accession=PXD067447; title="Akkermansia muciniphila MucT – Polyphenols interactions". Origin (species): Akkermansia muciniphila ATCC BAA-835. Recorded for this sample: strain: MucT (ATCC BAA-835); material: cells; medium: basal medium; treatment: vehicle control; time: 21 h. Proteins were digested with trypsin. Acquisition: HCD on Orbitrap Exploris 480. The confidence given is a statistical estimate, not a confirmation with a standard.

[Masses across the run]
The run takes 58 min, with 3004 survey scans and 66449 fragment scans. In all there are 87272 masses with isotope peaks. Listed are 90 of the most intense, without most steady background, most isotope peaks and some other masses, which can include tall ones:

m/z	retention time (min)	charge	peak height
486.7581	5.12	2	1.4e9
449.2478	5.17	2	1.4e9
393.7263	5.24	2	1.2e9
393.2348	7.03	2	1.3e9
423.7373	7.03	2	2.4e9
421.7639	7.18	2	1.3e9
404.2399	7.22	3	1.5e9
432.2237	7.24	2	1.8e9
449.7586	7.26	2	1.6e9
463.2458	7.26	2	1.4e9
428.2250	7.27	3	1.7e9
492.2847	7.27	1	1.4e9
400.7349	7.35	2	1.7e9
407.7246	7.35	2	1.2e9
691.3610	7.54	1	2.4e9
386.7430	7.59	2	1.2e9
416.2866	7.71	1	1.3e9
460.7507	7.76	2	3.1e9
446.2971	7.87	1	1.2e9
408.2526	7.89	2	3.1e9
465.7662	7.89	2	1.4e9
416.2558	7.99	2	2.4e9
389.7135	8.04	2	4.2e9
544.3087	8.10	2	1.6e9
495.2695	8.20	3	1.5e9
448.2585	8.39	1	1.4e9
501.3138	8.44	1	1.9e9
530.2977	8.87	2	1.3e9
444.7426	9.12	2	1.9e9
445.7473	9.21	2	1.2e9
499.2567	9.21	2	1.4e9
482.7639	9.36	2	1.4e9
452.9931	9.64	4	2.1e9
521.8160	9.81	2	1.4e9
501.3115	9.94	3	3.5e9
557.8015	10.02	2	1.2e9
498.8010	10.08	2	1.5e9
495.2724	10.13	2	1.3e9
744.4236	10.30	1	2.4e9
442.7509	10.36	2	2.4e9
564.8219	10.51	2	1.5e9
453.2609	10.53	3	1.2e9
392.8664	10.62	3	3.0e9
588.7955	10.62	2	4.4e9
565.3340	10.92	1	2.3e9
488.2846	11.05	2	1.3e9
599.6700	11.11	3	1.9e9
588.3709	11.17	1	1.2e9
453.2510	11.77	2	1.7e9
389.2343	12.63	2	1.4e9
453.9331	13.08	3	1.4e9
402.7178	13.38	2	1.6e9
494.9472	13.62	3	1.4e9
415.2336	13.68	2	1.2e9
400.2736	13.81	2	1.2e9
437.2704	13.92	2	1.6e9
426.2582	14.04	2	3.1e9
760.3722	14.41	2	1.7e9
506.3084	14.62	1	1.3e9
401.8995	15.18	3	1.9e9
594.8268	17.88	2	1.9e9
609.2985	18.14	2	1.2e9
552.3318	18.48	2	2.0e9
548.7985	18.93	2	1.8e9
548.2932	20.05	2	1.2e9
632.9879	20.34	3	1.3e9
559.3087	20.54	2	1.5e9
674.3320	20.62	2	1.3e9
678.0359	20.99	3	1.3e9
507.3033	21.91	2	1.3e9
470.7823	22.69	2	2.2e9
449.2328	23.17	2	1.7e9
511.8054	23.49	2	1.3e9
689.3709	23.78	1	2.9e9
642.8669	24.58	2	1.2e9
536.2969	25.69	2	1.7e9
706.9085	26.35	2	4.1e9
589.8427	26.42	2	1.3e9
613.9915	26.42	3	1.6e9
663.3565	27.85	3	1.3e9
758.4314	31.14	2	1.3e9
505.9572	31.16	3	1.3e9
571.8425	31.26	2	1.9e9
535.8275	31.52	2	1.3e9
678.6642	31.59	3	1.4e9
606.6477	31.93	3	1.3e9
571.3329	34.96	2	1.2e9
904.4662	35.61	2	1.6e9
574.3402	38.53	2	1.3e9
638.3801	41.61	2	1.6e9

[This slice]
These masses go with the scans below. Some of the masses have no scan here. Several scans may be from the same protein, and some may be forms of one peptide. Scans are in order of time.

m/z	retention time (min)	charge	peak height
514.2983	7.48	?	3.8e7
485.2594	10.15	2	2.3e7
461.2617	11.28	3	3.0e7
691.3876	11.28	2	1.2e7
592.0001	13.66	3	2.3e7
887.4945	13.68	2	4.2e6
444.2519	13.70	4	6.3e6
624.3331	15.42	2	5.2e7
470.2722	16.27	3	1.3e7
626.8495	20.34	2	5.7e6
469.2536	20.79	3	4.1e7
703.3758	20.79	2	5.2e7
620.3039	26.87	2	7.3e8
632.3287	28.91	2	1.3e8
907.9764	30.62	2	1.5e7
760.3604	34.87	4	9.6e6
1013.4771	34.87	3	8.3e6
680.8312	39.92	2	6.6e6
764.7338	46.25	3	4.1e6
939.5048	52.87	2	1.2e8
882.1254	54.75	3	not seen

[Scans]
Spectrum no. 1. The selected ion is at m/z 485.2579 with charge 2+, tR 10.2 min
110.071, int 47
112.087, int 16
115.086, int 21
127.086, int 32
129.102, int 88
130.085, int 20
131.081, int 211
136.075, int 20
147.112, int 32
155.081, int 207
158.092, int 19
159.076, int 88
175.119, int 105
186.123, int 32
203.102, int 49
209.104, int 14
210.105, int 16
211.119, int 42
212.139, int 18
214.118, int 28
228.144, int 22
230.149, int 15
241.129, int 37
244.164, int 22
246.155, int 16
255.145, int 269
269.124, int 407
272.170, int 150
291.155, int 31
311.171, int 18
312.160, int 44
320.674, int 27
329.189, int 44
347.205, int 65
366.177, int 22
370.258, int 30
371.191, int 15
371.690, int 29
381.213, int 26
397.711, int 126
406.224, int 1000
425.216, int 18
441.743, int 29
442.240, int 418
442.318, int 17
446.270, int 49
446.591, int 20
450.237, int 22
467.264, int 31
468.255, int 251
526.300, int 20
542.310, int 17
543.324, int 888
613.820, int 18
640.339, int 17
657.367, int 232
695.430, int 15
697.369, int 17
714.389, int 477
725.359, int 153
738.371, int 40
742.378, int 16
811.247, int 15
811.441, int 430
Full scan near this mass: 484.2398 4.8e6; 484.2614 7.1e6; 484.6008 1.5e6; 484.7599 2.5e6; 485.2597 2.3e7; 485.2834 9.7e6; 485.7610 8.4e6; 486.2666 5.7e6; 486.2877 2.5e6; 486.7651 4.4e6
Match: SAPGNPVTAR
How sure: confident, 99%
Protein: Alpha-2-macroglobulin domain protein (Amuc_1565, B2ULJ9)
Assignments: 175.12: y(1), 246.16: y(2), 347.21: y(3), 446.27: y(4), 543.32: y(5), 272.17: y(5)++, 657.37: y(6), 329.19: y(6)++, 714.39: y(7), 811.44: y(8), 406.22: y(8)++, 441.74: y(9)++, 159.08: b(2), 158.09: y(1)-NH3, 228.14: y(2)-H2O, 526.30: y(5)-NH3, 640.34: y(6)-NH3, 320.67: y(6)-NH3++, 697.37: y(7)-NH3, 397.71: y(8)-NH3++, 131.08: a(2), 127.09: internal PG-CO, 155.08: internal PG, 269.12: internal PGN, 311.17: internal NPV, 366.18: internal PGNP, 112.09: Imm-R-NH3

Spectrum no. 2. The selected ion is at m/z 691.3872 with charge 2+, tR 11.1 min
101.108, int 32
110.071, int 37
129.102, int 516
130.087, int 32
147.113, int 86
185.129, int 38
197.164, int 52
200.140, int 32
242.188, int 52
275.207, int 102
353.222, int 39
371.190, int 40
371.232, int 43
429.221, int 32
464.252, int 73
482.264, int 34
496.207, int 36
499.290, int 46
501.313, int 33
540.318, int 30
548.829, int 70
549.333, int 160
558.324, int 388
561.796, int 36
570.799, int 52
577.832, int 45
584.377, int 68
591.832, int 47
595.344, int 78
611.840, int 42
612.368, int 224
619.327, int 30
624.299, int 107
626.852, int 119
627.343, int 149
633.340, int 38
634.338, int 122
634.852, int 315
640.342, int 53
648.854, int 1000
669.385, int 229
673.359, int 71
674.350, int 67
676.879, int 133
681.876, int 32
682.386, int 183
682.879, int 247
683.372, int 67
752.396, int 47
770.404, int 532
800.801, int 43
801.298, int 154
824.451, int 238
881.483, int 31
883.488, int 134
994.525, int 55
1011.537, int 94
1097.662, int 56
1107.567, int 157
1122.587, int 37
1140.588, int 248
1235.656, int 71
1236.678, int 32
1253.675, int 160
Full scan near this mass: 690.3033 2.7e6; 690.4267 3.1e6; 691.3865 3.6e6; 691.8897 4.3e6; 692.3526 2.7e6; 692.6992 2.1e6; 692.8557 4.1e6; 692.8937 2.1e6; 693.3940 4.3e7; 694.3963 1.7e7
Match: KLEQLPDGPEKK
How sure: confident, 99%
Protein: Alpha-2-macroglobulin domain protein (Amuc_1565, B2ULJ9)
Assignments: 147.11: y(1), 275.21: y(2), 501.31: y(4), 558.32: y(5), 673.36: y(6), 770.40: y(7), 883.49: y(8), 1011.54: y(9), 1140.59: y(10), 570.80: y(10)++, 1253.68: y(11), 627.34: y(11)++, 242.19: b(2), 371.23: b(3), 499.29: b(4), 612.37: b(5), 824.45: b(7), 881.48: b(8), 1107.57: b(10), 1235.66: b(11), 129.10: y(1)-H2O, 130.09: y(1)-NH3, 540.32: y(5)-H2O, 752.40: y(7)-H2O, 994.53: y(9)-NH3, 1122.59: y(10)-H2O, 561.80: y(10)-H2O++, 353.22: b(3)-H2O, 482.26: b(4)-NH3, 595.34: b(5)-NH3, 101.11: a(1), 584.38: a(5), 682.39: precursor-H2O++, 682.88: precursor-NH3++, 371.19: internal LEQ, 496.21: internal PDGPE, 624.30: internal PDGPEK

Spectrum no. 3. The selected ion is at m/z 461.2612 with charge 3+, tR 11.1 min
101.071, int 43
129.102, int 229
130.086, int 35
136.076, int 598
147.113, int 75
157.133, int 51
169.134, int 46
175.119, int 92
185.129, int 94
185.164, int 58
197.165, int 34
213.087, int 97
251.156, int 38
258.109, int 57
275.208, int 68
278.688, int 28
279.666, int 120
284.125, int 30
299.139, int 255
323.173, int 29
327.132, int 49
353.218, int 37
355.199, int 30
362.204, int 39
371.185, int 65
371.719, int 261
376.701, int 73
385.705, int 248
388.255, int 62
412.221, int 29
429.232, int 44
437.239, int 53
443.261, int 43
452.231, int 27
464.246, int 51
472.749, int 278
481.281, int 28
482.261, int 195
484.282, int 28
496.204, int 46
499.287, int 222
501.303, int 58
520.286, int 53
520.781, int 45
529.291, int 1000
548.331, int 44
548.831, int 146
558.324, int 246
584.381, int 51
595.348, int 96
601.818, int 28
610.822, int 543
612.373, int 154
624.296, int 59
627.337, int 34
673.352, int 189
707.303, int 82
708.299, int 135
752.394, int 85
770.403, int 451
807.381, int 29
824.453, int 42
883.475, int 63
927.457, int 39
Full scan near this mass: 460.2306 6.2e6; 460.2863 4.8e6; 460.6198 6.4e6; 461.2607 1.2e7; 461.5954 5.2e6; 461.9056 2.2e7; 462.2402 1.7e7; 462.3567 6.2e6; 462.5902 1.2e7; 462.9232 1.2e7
Same neutral mass as scan 2, in a different charge state and at about the same time. Shared peaks include scan 2's b(7), y(1), y(2), y(4), y(5), y(6), y(7) and y(11)++.
Match: KLEQLPDGPEKK
How sure: confident, 99%
Protein: Alpha-2-macroglobulin domain protein (Amuc_1565, B2ULJ9)
Assignments: 147.11: y(1), 275.21: y(2), 501.30: y(4), 251.16: y(4)++, 558.32: y(5), 279.67: y(5)++, 673.35: y(6), 770.40: y(7), 385.71: y(7)++, 627.34: y(11)++, 499.29: b(4), 612.37: b(5), 824.45: b(7), 129.10: y(1)-H2O, 130.09: y(1)-NH3, 484.28: y(4)-NH3, 752.39: y(7)-H2O, 376.70: y(7)-H2O++, 353.22: b(3)-H2O, 481.28: b(4)-H2O, 482.26: b(4)-NH3, 595.35: b(5)-NH3, 284.13: internal GPE, 355.20: internal PEK, 412.22: internal GPEK, 496.20: internal PDGPE, 624.30: internal PDGPEK, 101.07: Imm-Q

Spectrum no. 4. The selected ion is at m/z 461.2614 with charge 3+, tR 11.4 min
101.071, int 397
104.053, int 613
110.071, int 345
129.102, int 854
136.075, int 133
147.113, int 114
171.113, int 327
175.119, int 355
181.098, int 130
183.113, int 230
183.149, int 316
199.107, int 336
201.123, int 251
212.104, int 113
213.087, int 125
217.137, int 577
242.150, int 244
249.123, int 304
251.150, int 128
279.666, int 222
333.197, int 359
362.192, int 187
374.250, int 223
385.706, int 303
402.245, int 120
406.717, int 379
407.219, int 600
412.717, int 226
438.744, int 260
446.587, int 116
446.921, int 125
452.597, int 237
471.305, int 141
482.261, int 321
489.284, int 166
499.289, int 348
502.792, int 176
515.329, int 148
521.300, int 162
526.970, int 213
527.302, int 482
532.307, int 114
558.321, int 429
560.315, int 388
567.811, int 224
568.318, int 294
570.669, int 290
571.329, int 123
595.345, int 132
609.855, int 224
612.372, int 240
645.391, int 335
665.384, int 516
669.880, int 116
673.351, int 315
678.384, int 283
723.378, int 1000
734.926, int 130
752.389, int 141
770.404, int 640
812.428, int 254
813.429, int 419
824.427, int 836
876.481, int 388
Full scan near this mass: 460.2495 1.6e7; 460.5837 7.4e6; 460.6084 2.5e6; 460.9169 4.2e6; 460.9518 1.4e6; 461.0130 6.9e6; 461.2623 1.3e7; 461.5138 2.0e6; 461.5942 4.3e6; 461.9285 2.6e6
The same precursor as scan 3 and at about the same time. The peaks in common include scan 3's b(4), b(5), y(1), y(5), y(5)++, y(6), y(7) and y(7)++.
Match: KLEQLPDGPEKK
How sure: fairly confident, 90%
Protein: Alpha-2-macroglobulin domain protein (Amuc_1565, B2ULJ9)
Assignments: 147.11: y(1), 558.32: y(5), 279.67: y(5)++, 673.35: y(6), 770.40: y(7), 385.71: y(7)++, 499.29: b(4), 612.37: b(5), 129.10: y(1)-H2O, 242.15: y(4)-H2O++, 752.39: y(7)-H2O, 482.26: b(4)-NH3, 595.35: b(5)-NH3, 101.07: Imm-Q

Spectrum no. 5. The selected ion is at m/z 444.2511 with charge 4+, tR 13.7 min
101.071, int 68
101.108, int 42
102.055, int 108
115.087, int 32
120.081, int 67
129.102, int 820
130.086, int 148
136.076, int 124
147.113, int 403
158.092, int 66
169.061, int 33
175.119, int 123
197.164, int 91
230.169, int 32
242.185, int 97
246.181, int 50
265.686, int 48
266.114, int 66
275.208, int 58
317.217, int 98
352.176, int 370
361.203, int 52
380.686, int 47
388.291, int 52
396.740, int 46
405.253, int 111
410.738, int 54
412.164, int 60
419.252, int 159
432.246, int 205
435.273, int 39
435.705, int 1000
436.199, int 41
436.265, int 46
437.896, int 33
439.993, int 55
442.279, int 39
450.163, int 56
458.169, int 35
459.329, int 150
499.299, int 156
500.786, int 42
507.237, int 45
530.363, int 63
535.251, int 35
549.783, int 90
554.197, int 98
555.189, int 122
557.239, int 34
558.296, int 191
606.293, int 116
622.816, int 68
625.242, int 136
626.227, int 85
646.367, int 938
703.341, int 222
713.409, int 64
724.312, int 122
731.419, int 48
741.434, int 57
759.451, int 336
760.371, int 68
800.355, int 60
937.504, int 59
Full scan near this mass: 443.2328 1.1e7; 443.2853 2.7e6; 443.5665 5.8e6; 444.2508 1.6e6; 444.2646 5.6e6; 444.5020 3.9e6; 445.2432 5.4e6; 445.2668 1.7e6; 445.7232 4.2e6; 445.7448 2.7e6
Match: KLERNPVYDEAALKK
How sure: confident, 99%
Protein: Alpha-2-macroglobulin domain protein (Amuc_1565, B2ULJ9)
Assignments: 147.11: y(1), 275.21: y(2), 388.29: y(3), 459.33: y(4), 230.17: y(4)++, 530.36: y(5), 265.69: y(5)++, 937.50: y(8), 242.19: b(2), 419.25: b(7)++, 500.79: b(8)++, 558.30: b(9)++, 622.82: b(10)++, 129.10: y(1)-H2O, 130.09: y(1)-NH3, 361.20: b(6)-NH3++, 410.74: b(7)-NH3++, 549.78: b(9)-NH3++, 101.11: a(1), 439.99: precursor-NH3++++, 102.06: Imm-E, 136.08: Imm-Y

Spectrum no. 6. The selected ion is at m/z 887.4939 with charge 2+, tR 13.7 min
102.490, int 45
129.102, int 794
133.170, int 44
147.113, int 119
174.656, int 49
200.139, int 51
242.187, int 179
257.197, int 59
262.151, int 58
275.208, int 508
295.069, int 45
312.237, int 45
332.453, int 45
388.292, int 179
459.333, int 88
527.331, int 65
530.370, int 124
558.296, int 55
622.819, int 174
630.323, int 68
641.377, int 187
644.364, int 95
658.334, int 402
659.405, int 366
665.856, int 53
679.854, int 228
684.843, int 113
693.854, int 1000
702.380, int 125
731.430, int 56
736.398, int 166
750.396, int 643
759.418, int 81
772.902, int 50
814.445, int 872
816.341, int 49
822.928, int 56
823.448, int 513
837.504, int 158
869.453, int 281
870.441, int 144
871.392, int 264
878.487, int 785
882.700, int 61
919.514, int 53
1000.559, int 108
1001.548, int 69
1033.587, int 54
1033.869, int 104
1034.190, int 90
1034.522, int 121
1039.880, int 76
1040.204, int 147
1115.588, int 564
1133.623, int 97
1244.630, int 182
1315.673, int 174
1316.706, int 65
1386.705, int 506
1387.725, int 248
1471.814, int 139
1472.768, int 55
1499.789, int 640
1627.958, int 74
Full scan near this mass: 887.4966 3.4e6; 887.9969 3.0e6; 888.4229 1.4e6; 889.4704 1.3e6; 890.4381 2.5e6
The same neutral mass as scan 5, at another charge and at about the same time. The peaks in common include scan 5's b(2), b(9)++, b(10)++, y(1), y(2), y(3), y(4) and y(5).
Match: KLERNPVYDEAALKK
How sure: confident, 99%
Protein: Alpha-2-macroglobulin domain protein (Amuc_1565, B2ULJ9)
Assignments: 147.11: y(1), 275.21: y(2), 388.29: y(3), 459.33: y(4), 530.37: y(5), 659.41: y(6), 1133.62: y(10), 702.38: y(12)++, 823.45: y(14)++, 242.19: b(2), 527.33: b(4), 641.38: b(5), 837.50: b(7), 1000.56: b(8), 1115.59: b(9), 558.30: b(9)++, 1244.63: b(10), 622.82: b(10)++, 1315.67: b(11), 658.33: b(11)++, 1386.71: b(12), 693.85: b(12)++, 1499.79: b(13), 750.40: b(13)++, 814.45: b(14)++, 129.10: y(1)-H2O, 257.20: y(2)-H2O, 684.84: b(12)-H2O++, 878.49: precursor-H2O++

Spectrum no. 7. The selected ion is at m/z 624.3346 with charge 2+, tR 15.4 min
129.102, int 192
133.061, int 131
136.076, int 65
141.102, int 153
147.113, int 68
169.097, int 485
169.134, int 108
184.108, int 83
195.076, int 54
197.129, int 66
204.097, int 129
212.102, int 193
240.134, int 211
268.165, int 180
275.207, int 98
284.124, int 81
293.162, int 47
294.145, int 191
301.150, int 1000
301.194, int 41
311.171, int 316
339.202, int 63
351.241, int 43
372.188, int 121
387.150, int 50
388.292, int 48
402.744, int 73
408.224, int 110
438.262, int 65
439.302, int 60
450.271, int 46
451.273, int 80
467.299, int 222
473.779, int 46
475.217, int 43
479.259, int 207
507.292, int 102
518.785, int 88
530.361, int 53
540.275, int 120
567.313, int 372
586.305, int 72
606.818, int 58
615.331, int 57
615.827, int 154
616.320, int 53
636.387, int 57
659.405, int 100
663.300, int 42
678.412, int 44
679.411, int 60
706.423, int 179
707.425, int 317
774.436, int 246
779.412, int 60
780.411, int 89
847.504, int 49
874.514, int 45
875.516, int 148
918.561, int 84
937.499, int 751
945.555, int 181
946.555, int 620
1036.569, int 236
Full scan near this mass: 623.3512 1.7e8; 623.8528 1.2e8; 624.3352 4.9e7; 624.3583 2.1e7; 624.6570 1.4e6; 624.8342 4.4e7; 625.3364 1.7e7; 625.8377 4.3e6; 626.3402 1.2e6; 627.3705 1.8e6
Compared with scan 6, this peptide measures about 526.32 Da lighter. Shared peaks include that scan's y(1), y(2), y(3), y(5) and y(6).
Match: NPVYDEAALKK
How sure: confident, 99%
Protein: Alpha-2-macroglobulin domain protein (Amuc_1565, B2ULJ9)
Assignments: 147.11: y(1), 275.21: y(2), 388.29: y(3), 530.36: y(5), 659.41: y(6), 774.44: y(7), 937.50: y(8), 1036.57: y(9), 518.79: y(9)++, 567.31: y(10)++, 212.10: b(2), 311.17: b(3), 129.10: y(1)-H2O, 195.08: b(2)-NH3, 293.16: b(3)-H2O, 294.15: b(3)-NH3, 184.11: a(2), 615.33: precursor-H2O++, 615.83: precursor-NH3++, 387.15: internal DEAA, 475.22: internal PVYD, 136.08: Imm-Y
Likely interfering peptide: KAPAVPAAPAAPAN (2+, m/z 623.35): 133.06: y(1), 204.10: y(2), 301.15: y(3), 372.19: y(4), 467.30: b(5), 540.28: y(6), 706.42: b(8), 874.51: b(10), 945.56: b(11)

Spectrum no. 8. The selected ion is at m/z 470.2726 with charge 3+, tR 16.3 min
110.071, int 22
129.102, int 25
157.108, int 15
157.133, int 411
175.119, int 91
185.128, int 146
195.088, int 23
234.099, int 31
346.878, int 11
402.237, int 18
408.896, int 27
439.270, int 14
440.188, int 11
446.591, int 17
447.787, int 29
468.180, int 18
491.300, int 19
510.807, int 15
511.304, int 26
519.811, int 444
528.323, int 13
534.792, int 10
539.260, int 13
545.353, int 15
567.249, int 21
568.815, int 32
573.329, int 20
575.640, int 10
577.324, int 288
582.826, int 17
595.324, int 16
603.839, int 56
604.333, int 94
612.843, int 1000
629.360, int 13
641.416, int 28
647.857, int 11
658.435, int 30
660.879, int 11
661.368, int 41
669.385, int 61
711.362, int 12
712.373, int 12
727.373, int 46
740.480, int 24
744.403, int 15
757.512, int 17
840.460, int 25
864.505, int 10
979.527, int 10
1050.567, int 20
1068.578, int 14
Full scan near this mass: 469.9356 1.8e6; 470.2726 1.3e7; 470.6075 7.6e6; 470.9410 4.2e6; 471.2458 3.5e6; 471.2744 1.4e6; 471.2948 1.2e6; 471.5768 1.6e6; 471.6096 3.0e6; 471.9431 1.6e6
Match: ALADGSHVITIRR
How sure: confident, 99%
Protein: Alpha-2-macroglobulin domain protein (Amuc_1565, B2ULJ9)
Assignments: 175.12: y(1), 545.35: y(4), 658.44: y(5), 447.79: y(7)++, 491.30: y(8)++, 519.81: y(9)++, 577.32: y(10)++, 612.84: y(11)++, 408.90: y(11)+++, 669.39: y(12)++, 446.59: y(12)+++, 185.13: b(2), 157.11: y(1)-H2O, 528.32: y(4)-NH3, 740.48: y(6)-NH3, 439.27: y(7)-NH3++, 510.81: y(9)-H2O++, 568.82: y(10)-NH3++, 603.84: y(11)-H2O++, 604.33: y(11)-NH3++, 660.88: y(12)-NH3++, 157.13: a(2), 110.07: Imm-H

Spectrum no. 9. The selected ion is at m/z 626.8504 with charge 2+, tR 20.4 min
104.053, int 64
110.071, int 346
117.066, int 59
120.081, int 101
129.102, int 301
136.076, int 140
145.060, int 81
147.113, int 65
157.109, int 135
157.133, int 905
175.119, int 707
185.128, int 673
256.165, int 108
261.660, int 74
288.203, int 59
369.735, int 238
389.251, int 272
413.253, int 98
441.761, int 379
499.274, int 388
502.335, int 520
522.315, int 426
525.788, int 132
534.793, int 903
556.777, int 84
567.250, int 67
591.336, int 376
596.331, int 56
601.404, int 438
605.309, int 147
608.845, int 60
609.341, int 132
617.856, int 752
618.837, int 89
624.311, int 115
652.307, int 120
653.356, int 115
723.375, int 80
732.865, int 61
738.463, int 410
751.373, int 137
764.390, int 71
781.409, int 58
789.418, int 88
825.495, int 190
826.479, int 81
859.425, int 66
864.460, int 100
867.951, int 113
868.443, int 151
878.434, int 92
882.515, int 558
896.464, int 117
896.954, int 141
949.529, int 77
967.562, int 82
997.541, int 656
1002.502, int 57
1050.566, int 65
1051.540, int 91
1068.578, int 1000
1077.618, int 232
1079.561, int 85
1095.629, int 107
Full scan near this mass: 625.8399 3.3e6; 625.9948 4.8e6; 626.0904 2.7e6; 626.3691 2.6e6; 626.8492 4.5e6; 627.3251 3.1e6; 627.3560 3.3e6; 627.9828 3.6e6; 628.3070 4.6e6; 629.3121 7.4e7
Compared with scan 8, the neutral mass is about 156.11 Da lighter. The peaks in common include that scan's b(2) and y(1). Moved by the same mass, divided by the ion's charge: that scan's y(4) to 389.25 (y(3) here), y(5) to 502.34 (y(4) here), y(7)++ to 369.74 (y(6)++ here), y(8)++ to 413.25 (y(7)++ here), y(9)++ to 441.76 (y(8)++ here).
Match: ALADGSHVITIR
How sure: fairly confident, 90%
Protein: Alpha-2-macroglobulin domain protein (Amuc_1565, B2ULJ9)
Assignments: 175.12: y(1), 288.20: y(2), 389.25: y(3), 502.34: y(4), 601.40: y(5), 738.46: y(6), 369.74: y(6)++, 825.50: y(7), 413.25: y(7)++, 882.52: y(8), 441.76: y(8)++, 997.54: y(9), 499.27: y(9)++, 1068.58: y(10), 534.79: y(10)++, 591.34: y(11)++, 185.13: b(2), 256.17: b(3), 652.31: b(7), 751.37: b(8), 864.46: b(9), 157.11: y(1)-H2O, 1050.57: y(10)-H2O, 525.79: y(10)-H2O++, 157.13: a(2), 624.31: a(7), 723.38: a(8), 117.07: internal GS-CO, 145.06: internal GS, 110.07: Imm-H

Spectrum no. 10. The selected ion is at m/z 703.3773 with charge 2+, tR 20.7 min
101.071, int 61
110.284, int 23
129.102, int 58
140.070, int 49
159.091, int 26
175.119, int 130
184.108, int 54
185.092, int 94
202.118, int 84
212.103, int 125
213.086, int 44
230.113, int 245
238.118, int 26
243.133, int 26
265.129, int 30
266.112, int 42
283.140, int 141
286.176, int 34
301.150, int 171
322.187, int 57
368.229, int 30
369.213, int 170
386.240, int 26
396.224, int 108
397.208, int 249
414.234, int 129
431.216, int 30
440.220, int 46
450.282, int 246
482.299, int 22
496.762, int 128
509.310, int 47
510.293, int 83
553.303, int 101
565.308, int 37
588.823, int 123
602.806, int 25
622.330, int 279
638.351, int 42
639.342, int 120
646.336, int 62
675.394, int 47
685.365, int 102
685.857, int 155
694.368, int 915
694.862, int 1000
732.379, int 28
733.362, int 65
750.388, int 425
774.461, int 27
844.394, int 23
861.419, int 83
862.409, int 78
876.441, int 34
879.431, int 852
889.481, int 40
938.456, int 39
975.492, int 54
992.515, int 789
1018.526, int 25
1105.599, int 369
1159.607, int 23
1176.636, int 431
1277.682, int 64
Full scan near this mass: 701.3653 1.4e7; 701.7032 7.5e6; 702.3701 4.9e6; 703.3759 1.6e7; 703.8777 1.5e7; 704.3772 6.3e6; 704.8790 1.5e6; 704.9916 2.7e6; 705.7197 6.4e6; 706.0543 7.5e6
Match: QTALLEQGDKFR
How sure: confident, 99%
Protein: Alpha-2-macroglobulin domain protein (Amuc_1565, B2ULJ9)
Assignments: 175.12: y(1), 322.19: y(2), 450.28: y(3), 565.31: y(4), 622.33: y(5), 750.39: y(6), 879.43: y(7), 440.22: y(7)++, 992.52: y(8), 496.76: y(8)++, 1105.60: y(9), 553.30: y(9)++, 1176.64: y(10), 588.82: y(10)++, 1277.68: y(11), 639.34: y(11)++, 230.11: b(2), 301.15: b(3), 414.23: b(4), 732.38: y(6)-H2O, 733.36: y(6)-NH3, 861.42: y(7)-H2O, 862.41: y(7)-NH3, 431.22: y(7)-H2O++, 975.49: y(8)-NH3, 1159.61: y(10)-NH3, 212.10: b(2)-H2O, 213.09: b(2)-NH3, 283.14: b(3)-H2O, 396.22: b(4)-H2O, 397.21: b(4)-NH3, 509.31: b(5)-H2O, 510.29: b(5)-NH3, 638.35: b(6)-H2O, 938.46: b(9)-H2O, 101.07: a(1), 202.12: a(2), 386.24: a(4), 694.37: precursor-H2O++, 694.86: precursor-NH3++, 243.13: internal LE, 286.18: internal TAL

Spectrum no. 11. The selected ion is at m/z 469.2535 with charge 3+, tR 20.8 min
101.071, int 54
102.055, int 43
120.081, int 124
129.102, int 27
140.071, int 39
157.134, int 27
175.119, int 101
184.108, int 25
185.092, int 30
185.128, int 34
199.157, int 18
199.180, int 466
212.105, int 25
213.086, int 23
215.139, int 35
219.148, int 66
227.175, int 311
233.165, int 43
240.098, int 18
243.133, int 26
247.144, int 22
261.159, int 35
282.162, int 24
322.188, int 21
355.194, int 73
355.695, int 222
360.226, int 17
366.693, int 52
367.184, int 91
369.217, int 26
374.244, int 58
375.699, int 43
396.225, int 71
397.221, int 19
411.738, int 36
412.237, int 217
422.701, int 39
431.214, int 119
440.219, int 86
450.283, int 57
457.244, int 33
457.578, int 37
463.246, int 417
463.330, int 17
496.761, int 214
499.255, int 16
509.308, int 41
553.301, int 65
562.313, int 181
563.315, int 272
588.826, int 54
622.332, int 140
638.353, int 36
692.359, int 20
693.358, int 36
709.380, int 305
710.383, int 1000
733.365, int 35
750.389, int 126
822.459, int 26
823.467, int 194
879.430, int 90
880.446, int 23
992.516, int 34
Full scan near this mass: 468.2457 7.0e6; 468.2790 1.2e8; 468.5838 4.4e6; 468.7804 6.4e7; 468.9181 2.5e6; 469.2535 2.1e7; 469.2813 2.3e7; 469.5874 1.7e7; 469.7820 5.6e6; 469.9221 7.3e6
The same neutral mass as scan 10, at another charge and at about the same time. Recurring here: that scan's y(5), y(6), y(7), y(7)++, y(8), y(8)++, y(9)++ and y(10)++.
Match: QTALLEQGDKFR
How sure: confident, 99%
Protein: Alpha-2-macroglobulin domain protein (Amuc_1565, B2ULJ9)
Assignments: 175.12: y(1), 322.19: y(2), 450.28: y(3), 622.33: y(5), 750.39: y(6), 375.70: y(6)++, 879.43: y(7), 440.22: y(7)++, 992.52: y(8), 496.76: y(8)++, 553.30: y(9)++, 588.83: y(10)++, 733.37: y(6)-NH3, 366.69: y(6)-H2O++, 367.18: y(6)-NH3++, 431.21: y(7)-H2O++, 212.11: b(2)-H2O, 213.09: b(2)-NH3, 396.23: b(4)-H2O, 509.31: b(5)-H2O, 638.35: b(6)-H2O, 101.07: a(1), 463.25: precursor-H2O+++, 102.06: Imm-E, 120.08: Imm-F

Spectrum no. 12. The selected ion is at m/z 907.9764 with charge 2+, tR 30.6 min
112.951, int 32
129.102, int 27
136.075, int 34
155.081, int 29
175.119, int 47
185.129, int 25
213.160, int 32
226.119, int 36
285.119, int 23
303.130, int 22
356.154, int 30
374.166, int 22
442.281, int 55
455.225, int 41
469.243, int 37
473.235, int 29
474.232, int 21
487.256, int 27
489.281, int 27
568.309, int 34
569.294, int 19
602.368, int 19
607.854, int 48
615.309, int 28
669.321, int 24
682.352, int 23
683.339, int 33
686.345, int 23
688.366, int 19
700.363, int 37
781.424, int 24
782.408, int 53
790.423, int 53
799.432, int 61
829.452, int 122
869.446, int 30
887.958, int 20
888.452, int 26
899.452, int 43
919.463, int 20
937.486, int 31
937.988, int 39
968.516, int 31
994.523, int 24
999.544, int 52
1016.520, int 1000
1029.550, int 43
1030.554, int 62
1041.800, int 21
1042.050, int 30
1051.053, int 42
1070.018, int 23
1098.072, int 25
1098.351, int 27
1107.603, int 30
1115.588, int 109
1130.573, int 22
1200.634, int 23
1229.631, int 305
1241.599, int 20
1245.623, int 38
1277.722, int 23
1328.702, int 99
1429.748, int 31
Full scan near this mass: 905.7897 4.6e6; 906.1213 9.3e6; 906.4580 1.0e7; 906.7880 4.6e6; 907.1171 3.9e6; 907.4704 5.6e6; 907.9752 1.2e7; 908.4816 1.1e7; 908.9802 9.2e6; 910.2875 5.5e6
Match: IASNTVNVPEGMLSGAVR
How sure: tentative, 50%
Close rivals: IASNTVNVPEGMISGAVR (tentative, 50%)
Leucine and isoleucine cannot be told apart here.
Protein: Alpha-2-macroglobulin domain protein (Amuc_1565, B2ULJ9)
Assignments for the first candidate: 175.12: y(1), 489.28: y(5), 602.37: y(6), 790.42: y(8), 919.46: y(9), 1016.52: y(10), 1115.59: y(11), 1229.63: y(12), 1328.70: y(13), 1429.75: y(14), 185.13: b(2), 487.26: b(5), 700.36: b(7), 799.43: b(8), 469.24: b(5)-H2O, 568.31: b(6)-H2O, 569.29: b(6)-NH3, 682.35: b(7)-H2O, 683.34: b(7)-NH3, 781.42: b(8)-H2O, 782.41: b(8)-NH3, 285.12: internal SNT-H2O, 303.13: internal SNT, 374.17: internal ASNT

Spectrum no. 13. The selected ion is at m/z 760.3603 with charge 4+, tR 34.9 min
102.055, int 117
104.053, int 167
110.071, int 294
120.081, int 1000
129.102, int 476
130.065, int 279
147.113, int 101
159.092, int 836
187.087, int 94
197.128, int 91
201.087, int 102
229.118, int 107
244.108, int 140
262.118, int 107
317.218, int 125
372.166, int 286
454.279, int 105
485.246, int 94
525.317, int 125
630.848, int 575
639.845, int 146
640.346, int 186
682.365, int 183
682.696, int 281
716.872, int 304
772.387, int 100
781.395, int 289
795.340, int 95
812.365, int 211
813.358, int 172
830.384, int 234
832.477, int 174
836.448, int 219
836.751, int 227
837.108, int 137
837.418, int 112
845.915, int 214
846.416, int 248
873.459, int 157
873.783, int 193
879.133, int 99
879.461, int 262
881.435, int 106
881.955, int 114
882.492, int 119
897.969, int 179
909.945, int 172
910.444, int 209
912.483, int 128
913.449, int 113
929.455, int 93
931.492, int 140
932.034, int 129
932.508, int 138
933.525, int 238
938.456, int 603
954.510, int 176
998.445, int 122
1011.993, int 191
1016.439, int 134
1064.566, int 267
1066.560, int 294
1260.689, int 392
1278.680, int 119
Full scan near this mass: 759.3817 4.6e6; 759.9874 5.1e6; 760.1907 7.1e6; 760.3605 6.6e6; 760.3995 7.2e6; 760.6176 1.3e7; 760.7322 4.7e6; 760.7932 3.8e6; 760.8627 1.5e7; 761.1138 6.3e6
Match: QLSNGSWGWFGGAEEGDPVMTAHVAHGLK
How sure: confident, 99%
Protein: Alpha-2-macroglobulin domain protein (Amuc_1565, B2ULJ9)
Assignments: 147.11: y(1), 317.22: y(3), 454.28: y(4), 525.32: y(5), 832.48: y(8), 933.53: y(9), 1064.57: y(10), 1260.69: y(12), 630.85: y(12)++, 716.87: y(14)++, 781.40: y(15)++, 845.92: y(16)++, 881.44: y(17)++, 909.95: y(18)++, 938.46: y(19)++, 1011.99: y(20)++, 830.38: b(8), 129.10: y(1)-H2O, 772.39: y(15)-H2O++, 929.46: y(19)-H2O++, 812.37: b(8)-H2O, 813.36: b(8)-NH3, 998.45: b(9)-H2O, 197.13: internal PV, 201.09: internal AE, 244.11: internal WG, 262.12: internal FGG, 102.06: Imm-E, 104.05: Imm-M, 110.07: Imm-H, 120.08: Imm-F, 159.09: Imm-W, 846.42: y(16)++ isotope, 910.44: y(18)++ isotope

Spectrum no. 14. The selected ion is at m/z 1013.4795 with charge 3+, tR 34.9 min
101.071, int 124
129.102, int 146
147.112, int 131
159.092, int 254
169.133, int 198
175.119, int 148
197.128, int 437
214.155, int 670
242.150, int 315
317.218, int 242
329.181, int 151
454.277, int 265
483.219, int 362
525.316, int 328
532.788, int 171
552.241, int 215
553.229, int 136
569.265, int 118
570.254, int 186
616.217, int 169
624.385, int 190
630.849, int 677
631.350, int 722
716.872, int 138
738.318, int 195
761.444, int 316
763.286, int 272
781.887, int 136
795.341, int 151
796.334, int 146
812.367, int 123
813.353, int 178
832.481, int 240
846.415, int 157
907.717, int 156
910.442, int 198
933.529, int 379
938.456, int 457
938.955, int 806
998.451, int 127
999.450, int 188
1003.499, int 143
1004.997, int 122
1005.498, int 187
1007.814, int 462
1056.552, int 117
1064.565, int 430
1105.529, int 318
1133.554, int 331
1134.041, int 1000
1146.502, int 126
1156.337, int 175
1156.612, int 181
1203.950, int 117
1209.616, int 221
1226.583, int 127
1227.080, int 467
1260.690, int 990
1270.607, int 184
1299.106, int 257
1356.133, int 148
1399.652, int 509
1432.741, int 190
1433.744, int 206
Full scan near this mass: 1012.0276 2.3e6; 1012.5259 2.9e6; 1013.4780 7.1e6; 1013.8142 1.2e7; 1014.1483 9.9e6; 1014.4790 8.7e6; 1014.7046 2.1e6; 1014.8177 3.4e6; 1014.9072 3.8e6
The same neutral mass as scan 13, in a different charge state and at about the same time. The peaks in common include scan 13's y(5), y(8), y(9), y(10), y(12), y(12)++, y(14)++ and y(19)++.
Match: QLSNGSWGWFGGAEEGDPVMTAHVAHGLK
How sure: confident, 99%
Protein: Alpha-2-macroglobulin domain protein (Amuc_1565, B2ULJ9)
Assignments: 147.11: y(1), 317.22: y(3), 454.28: y(4), 525.32: y(5), 624.39: y(6), 761.44: y(7), 832.48: y(8), 933.53: y(9), 1064.57: y(10), 532.79: y(10)++, 1260.69: y(12), 630.85: y(12)++, 1432.74: y(14), 716.87: y(14)++, 938.46: y(19)++, 1226.58: y(23)++, 242.15: b(2), 329.18: b(3), 129.10: y(1)-H2O, 483.22: b(5)-NH3, 569.27: b(6)-H2O, 570.25: b(6)-NH3, 812.37: b(8)-H2O, 813.35: b(8)-NH3, 998.45: b(9)-H2O, 1146.50: b(10)-NH3, 101.07: a(1), 214.16: a(2), 1007.81: precursor-NH3+++, 169.13: internal PV-CO, 197.13: internal PV, 159.09: Imm-W, 631.35: y(12)++ isotope, 938.96: y(19)++ isotope, 1433.74: y(14) isotope

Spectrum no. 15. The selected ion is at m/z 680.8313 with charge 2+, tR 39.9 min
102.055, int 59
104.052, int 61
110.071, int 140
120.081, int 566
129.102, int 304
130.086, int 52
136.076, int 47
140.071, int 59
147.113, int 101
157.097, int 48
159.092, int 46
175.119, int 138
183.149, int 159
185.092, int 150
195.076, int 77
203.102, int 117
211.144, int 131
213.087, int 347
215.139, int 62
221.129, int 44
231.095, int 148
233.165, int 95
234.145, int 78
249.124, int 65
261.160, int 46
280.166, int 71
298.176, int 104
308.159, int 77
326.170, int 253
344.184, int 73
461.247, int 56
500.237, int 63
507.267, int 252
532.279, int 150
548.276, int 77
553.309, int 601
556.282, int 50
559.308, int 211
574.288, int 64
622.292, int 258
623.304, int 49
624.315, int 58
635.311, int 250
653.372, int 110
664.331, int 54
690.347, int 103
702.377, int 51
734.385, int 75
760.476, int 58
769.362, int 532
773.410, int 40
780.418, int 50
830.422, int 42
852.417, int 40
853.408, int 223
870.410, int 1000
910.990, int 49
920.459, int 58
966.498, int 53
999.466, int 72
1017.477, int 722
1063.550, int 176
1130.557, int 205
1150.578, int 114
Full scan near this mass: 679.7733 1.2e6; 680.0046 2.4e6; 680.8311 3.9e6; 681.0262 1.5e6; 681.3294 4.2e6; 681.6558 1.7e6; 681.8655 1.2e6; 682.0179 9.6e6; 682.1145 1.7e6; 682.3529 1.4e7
Match: ETLFTFDNAFR
How sure: confident, 99%
Protein: Alpha-2-macroglobulin domain protein (Amuc_1565, B2ULJ9)
Assignments: 175.12: y(1), 507.27: y(4), 622.29: y(5), 769.36: y(6), 870.41: y(7), 1017.48: y(8), 1130.56: y(9), 231.10: b(2), 344.18: b(3), 999.47: y(8)-H2O, 500.24: y(8)-H2O++, 213.09: b(2)-H2O, 326.17: b(3)-H2O, 574.29: b(5)-H2O, 102.06: a(1), 203.10: a(2), 215.14: internal TL, 221.13: internal FT-CO, 233.17: internal LF-CO, 249.12: internal FT, 261.16: internal LF, 120.08: Imm-F

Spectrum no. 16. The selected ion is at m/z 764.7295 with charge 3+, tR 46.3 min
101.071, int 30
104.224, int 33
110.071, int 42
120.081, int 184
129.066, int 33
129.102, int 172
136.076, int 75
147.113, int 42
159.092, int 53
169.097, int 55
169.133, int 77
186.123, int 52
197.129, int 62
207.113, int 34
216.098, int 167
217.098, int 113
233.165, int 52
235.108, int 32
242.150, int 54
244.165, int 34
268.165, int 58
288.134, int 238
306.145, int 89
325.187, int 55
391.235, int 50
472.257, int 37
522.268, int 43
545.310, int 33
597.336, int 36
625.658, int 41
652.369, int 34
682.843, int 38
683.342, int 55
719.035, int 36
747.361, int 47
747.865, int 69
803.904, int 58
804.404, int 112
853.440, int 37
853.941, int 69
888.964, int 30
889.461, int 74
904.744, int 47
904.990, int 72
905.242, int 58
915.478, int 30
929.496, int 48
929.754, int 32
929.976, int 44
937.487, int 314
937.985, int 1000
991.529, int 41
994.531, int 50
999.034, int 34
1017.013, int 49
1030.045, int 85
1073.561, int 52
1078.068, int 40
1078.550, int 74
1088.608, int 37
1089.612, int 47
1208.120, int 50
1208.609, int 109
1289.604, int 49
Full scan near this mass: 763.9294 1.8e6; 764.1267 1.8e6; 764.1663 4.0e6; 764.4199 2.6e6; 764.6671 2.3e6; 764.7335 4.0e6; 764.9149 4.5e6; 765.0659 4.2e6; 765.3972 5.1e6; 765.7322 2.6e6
Match: FSALPAVIEAMYAPELRGNSR
How sure: fairly confident, 90%
Protein: Alpha-2-macroglobulin domain protein (Amuc_1565, B2ULJ9)
Assignments: 682.84: y(12)++, 747.36: y(13)++, 803.90: y(14)++, 853.44: y(15)++, 888.96: y(16)++, 937.49: y(17)++, 235.11: b(2), 306.15: b(3), 217.10: b(2)-H2O, 288.13: b(3)-H2O, 207.11: a(2), 268.17: internal PAV, 120.08: Imm-F, 136.08: Imm-Y, 683.34: y(12)++ isotope, 747.87: y(13)++ isotope, 804.40: y(14)++ isotope, 853.94: y(15)++ isotope

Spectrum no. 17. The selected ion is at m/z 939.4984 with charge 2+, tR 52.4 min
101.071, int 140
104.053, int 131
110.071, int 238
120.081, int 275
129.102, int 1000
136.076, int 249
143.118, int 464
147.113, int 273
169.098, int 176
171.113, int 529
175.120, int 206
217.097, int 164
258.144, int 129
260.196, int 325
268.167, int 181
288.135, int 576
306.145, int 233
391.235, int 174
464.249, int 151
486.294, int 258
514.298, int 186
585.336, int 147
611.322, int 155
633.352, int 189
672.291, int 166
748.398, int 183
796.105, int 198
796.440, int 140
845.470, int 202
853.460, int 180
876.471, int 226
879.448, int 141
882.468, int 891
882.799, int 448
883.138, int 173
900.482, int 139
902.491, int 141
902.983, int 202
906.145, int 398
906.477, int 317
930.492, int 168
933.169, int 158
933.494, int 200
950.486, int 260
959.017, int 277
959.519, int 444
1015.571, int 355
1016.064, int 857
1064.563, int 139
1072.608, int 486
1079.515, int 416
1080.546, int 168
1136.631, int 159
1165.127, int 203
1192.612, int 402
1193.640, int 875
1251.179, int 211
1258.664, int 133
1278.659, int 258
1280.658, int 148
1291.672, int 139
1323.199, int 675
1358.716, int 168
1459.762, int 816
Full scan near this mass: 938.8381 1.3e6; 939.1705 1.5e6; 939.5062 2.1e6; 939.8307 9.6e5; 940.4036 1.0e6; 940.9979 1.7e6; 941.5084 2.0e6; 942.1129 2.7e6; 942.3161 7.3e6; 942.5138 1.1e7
Match: FSALPAVIEAMYAPELR
How sure: confident, 99%
Protein: Alpha-2-macroglobulin domain protein (Amuc_1565, B2ULJ9)
Assignments: 175.12: y(1), 514.30: y(4), 585.34: y(5), 748.40: y(6), 879.45: y(7), 950.49: y(8), 1079.52: y(9), 1192.61: y(10), 1291.67: y(11), 1459.76: y(13), 306.15: b(3), 217.10: b(2)-H2O, 288.14: b(3)-H2O, 930.49: precursor-H2O++, 268.17: internal PAV, 104.05: Imm-M, 120.08: Imm-F, 136.08: Imm-Y

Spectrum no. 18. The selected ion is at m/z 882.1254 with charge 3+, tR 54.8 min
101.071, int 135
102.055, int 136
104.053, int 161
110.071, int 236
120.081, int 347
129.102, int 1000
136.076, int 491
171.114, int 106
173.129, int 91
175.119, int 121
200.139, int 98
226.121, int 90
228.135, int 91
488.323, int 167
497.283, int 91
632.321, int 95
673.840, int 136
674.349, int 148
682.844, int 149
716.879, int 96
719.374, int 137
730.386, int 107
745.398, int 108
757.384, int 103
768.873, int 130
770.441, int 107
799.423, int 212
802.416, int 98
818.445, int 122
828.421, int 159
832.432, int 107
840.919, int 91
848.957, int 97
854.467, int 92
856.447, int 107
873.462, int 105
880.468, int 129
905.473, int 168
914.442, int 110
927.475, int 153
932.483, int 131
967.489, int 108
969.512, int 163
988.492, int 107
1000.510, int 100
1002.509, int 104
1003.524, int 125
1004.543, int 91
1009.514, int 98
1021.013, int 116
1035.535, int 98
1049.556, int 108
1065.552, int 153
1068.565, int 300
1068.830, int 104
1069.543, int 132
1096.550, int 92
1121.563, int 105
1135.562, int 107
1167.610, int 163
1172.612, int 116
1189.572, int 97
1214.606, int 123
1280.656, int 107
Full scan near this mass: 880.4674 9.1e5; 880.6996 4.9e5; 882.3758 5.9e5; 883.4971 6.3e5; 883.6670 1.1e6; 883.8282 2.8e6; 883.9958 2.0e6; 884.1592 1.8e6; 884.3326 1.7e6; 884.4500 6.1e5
Match: LGNYRLTASATDTLVYSVLAECGVK
How sure: fairly confident, 90%
Protein: Alpha-2-macroglobulin domain protein (Amuc_1565, B2ULJ9)
Assignments: 719.37: y(7), 905.47: y(9), 1167.61: y(11), 799.42: y(15)++, 1021.01: y(20)++, 171.11: b(2), 818.45: b(7), 632.32: b(12)++, 682.84: b(13)++, 129.10: y(1)-H2O, 673.84: b(13)-H2O++, 730.39: b(14)-H2O++, 102.06: Imm-E, 136.08: Imm-Y

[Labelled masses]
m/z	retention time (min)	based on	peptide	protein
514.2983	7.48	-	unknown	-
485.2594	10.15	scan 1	SAPGNPVTAR	Alpha-2-macroglobulin domain protein (B2ULJ9)
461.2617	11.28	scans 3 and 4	KLEQLPDGPEKK	Alpha-2-macroglobulin domain protein (B2ULJ9)
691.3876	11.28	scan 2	KLEQLPDGPEKK	Alpha-2-macroglobulin domain protein (B2ULJ9)
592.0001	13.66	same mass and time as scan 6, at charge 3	KLERNPVYDEAALKK	Alpha-2-macroglobulin domain protein (B2ULJ9)
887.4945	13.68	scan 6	KLERNPVYDEAALKK	Alpha-2-macroglobulin domain protein (B2ULJ9)
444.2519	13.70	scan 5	KLERNPVYDEAALKK	Alpha-2-macroglobulin domain protein (B2ULJ9)
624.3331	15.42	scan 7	NPVYDEAALKK	Alpha-2-macroglobulin domain protein (B2ULJ9)
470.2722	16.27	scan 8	ALADGSHVITIRR	Alpha-2-macroglobulin domain protein (B2ULJ9)
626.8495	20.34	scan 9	ALADGSHVITIR	Alpha-2-macroglobulin domain protein (B2ULJ9)
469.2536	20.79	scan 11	QTALLEQGDKFR	Alpha-2-macroglobulin domain protein (B2ULJ9)
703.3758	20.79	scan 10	QTALLEQGDKFR	Alpha-2-macroglobulin domain protein (B2ULJ9)
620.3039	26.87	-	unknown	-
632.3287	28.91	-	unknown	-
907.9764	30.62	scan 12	IASNTVNVPEGMLSGAVR (I or L uncertain)	Alpha-2-macroglobulin domain protein (B2ULJ9)
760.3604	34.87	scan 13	QLSNGSWGWFGGAEEGDPVMTAHVAHGLK	Alpha-2-macroglobulin domain protein (B2ULJ9)
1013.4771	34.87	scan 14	QLSNGSWGWFGGAEEGDPVMTAHVAHGLK	Alpha-2-macroglobulin domain protein (B2ULJ9)
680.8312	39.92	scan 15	ETLFTFDNAFR	Alpha-2-macroglobulin domain protein (B2ULJ9)
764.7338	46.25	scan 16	FSALPAVIEAMYAPELRGNSR	Alpha-2-macroglobulin domain protein (B2ULJ9)
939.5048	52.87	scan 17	FSALPAVIEAMYAPELR	Alpha-2-macroglobulin domain protein (B2ULJ9)
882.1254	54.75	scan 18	LGNYRLTASATDTLVYSVLAECGVK	Alpha-2-macroglobulin domain protein (B2ULJ9)

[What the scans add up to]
- Scans 1, 2, 3, 4, 5, 6, 7, 8, 9, 10, 11, 12, 13, 14, 15, 16, 17 and 18: 13 peptides of Alpha-2-macroglobulin domain protein (Amuc_1565, B2ULJ9). These scans cover residues 1608-1622, 1635-1681, 1690-1713, 1719-1743, 1830-1839, 1900-1910, 1915-1927 and 2087-2107 of its 2125 residues.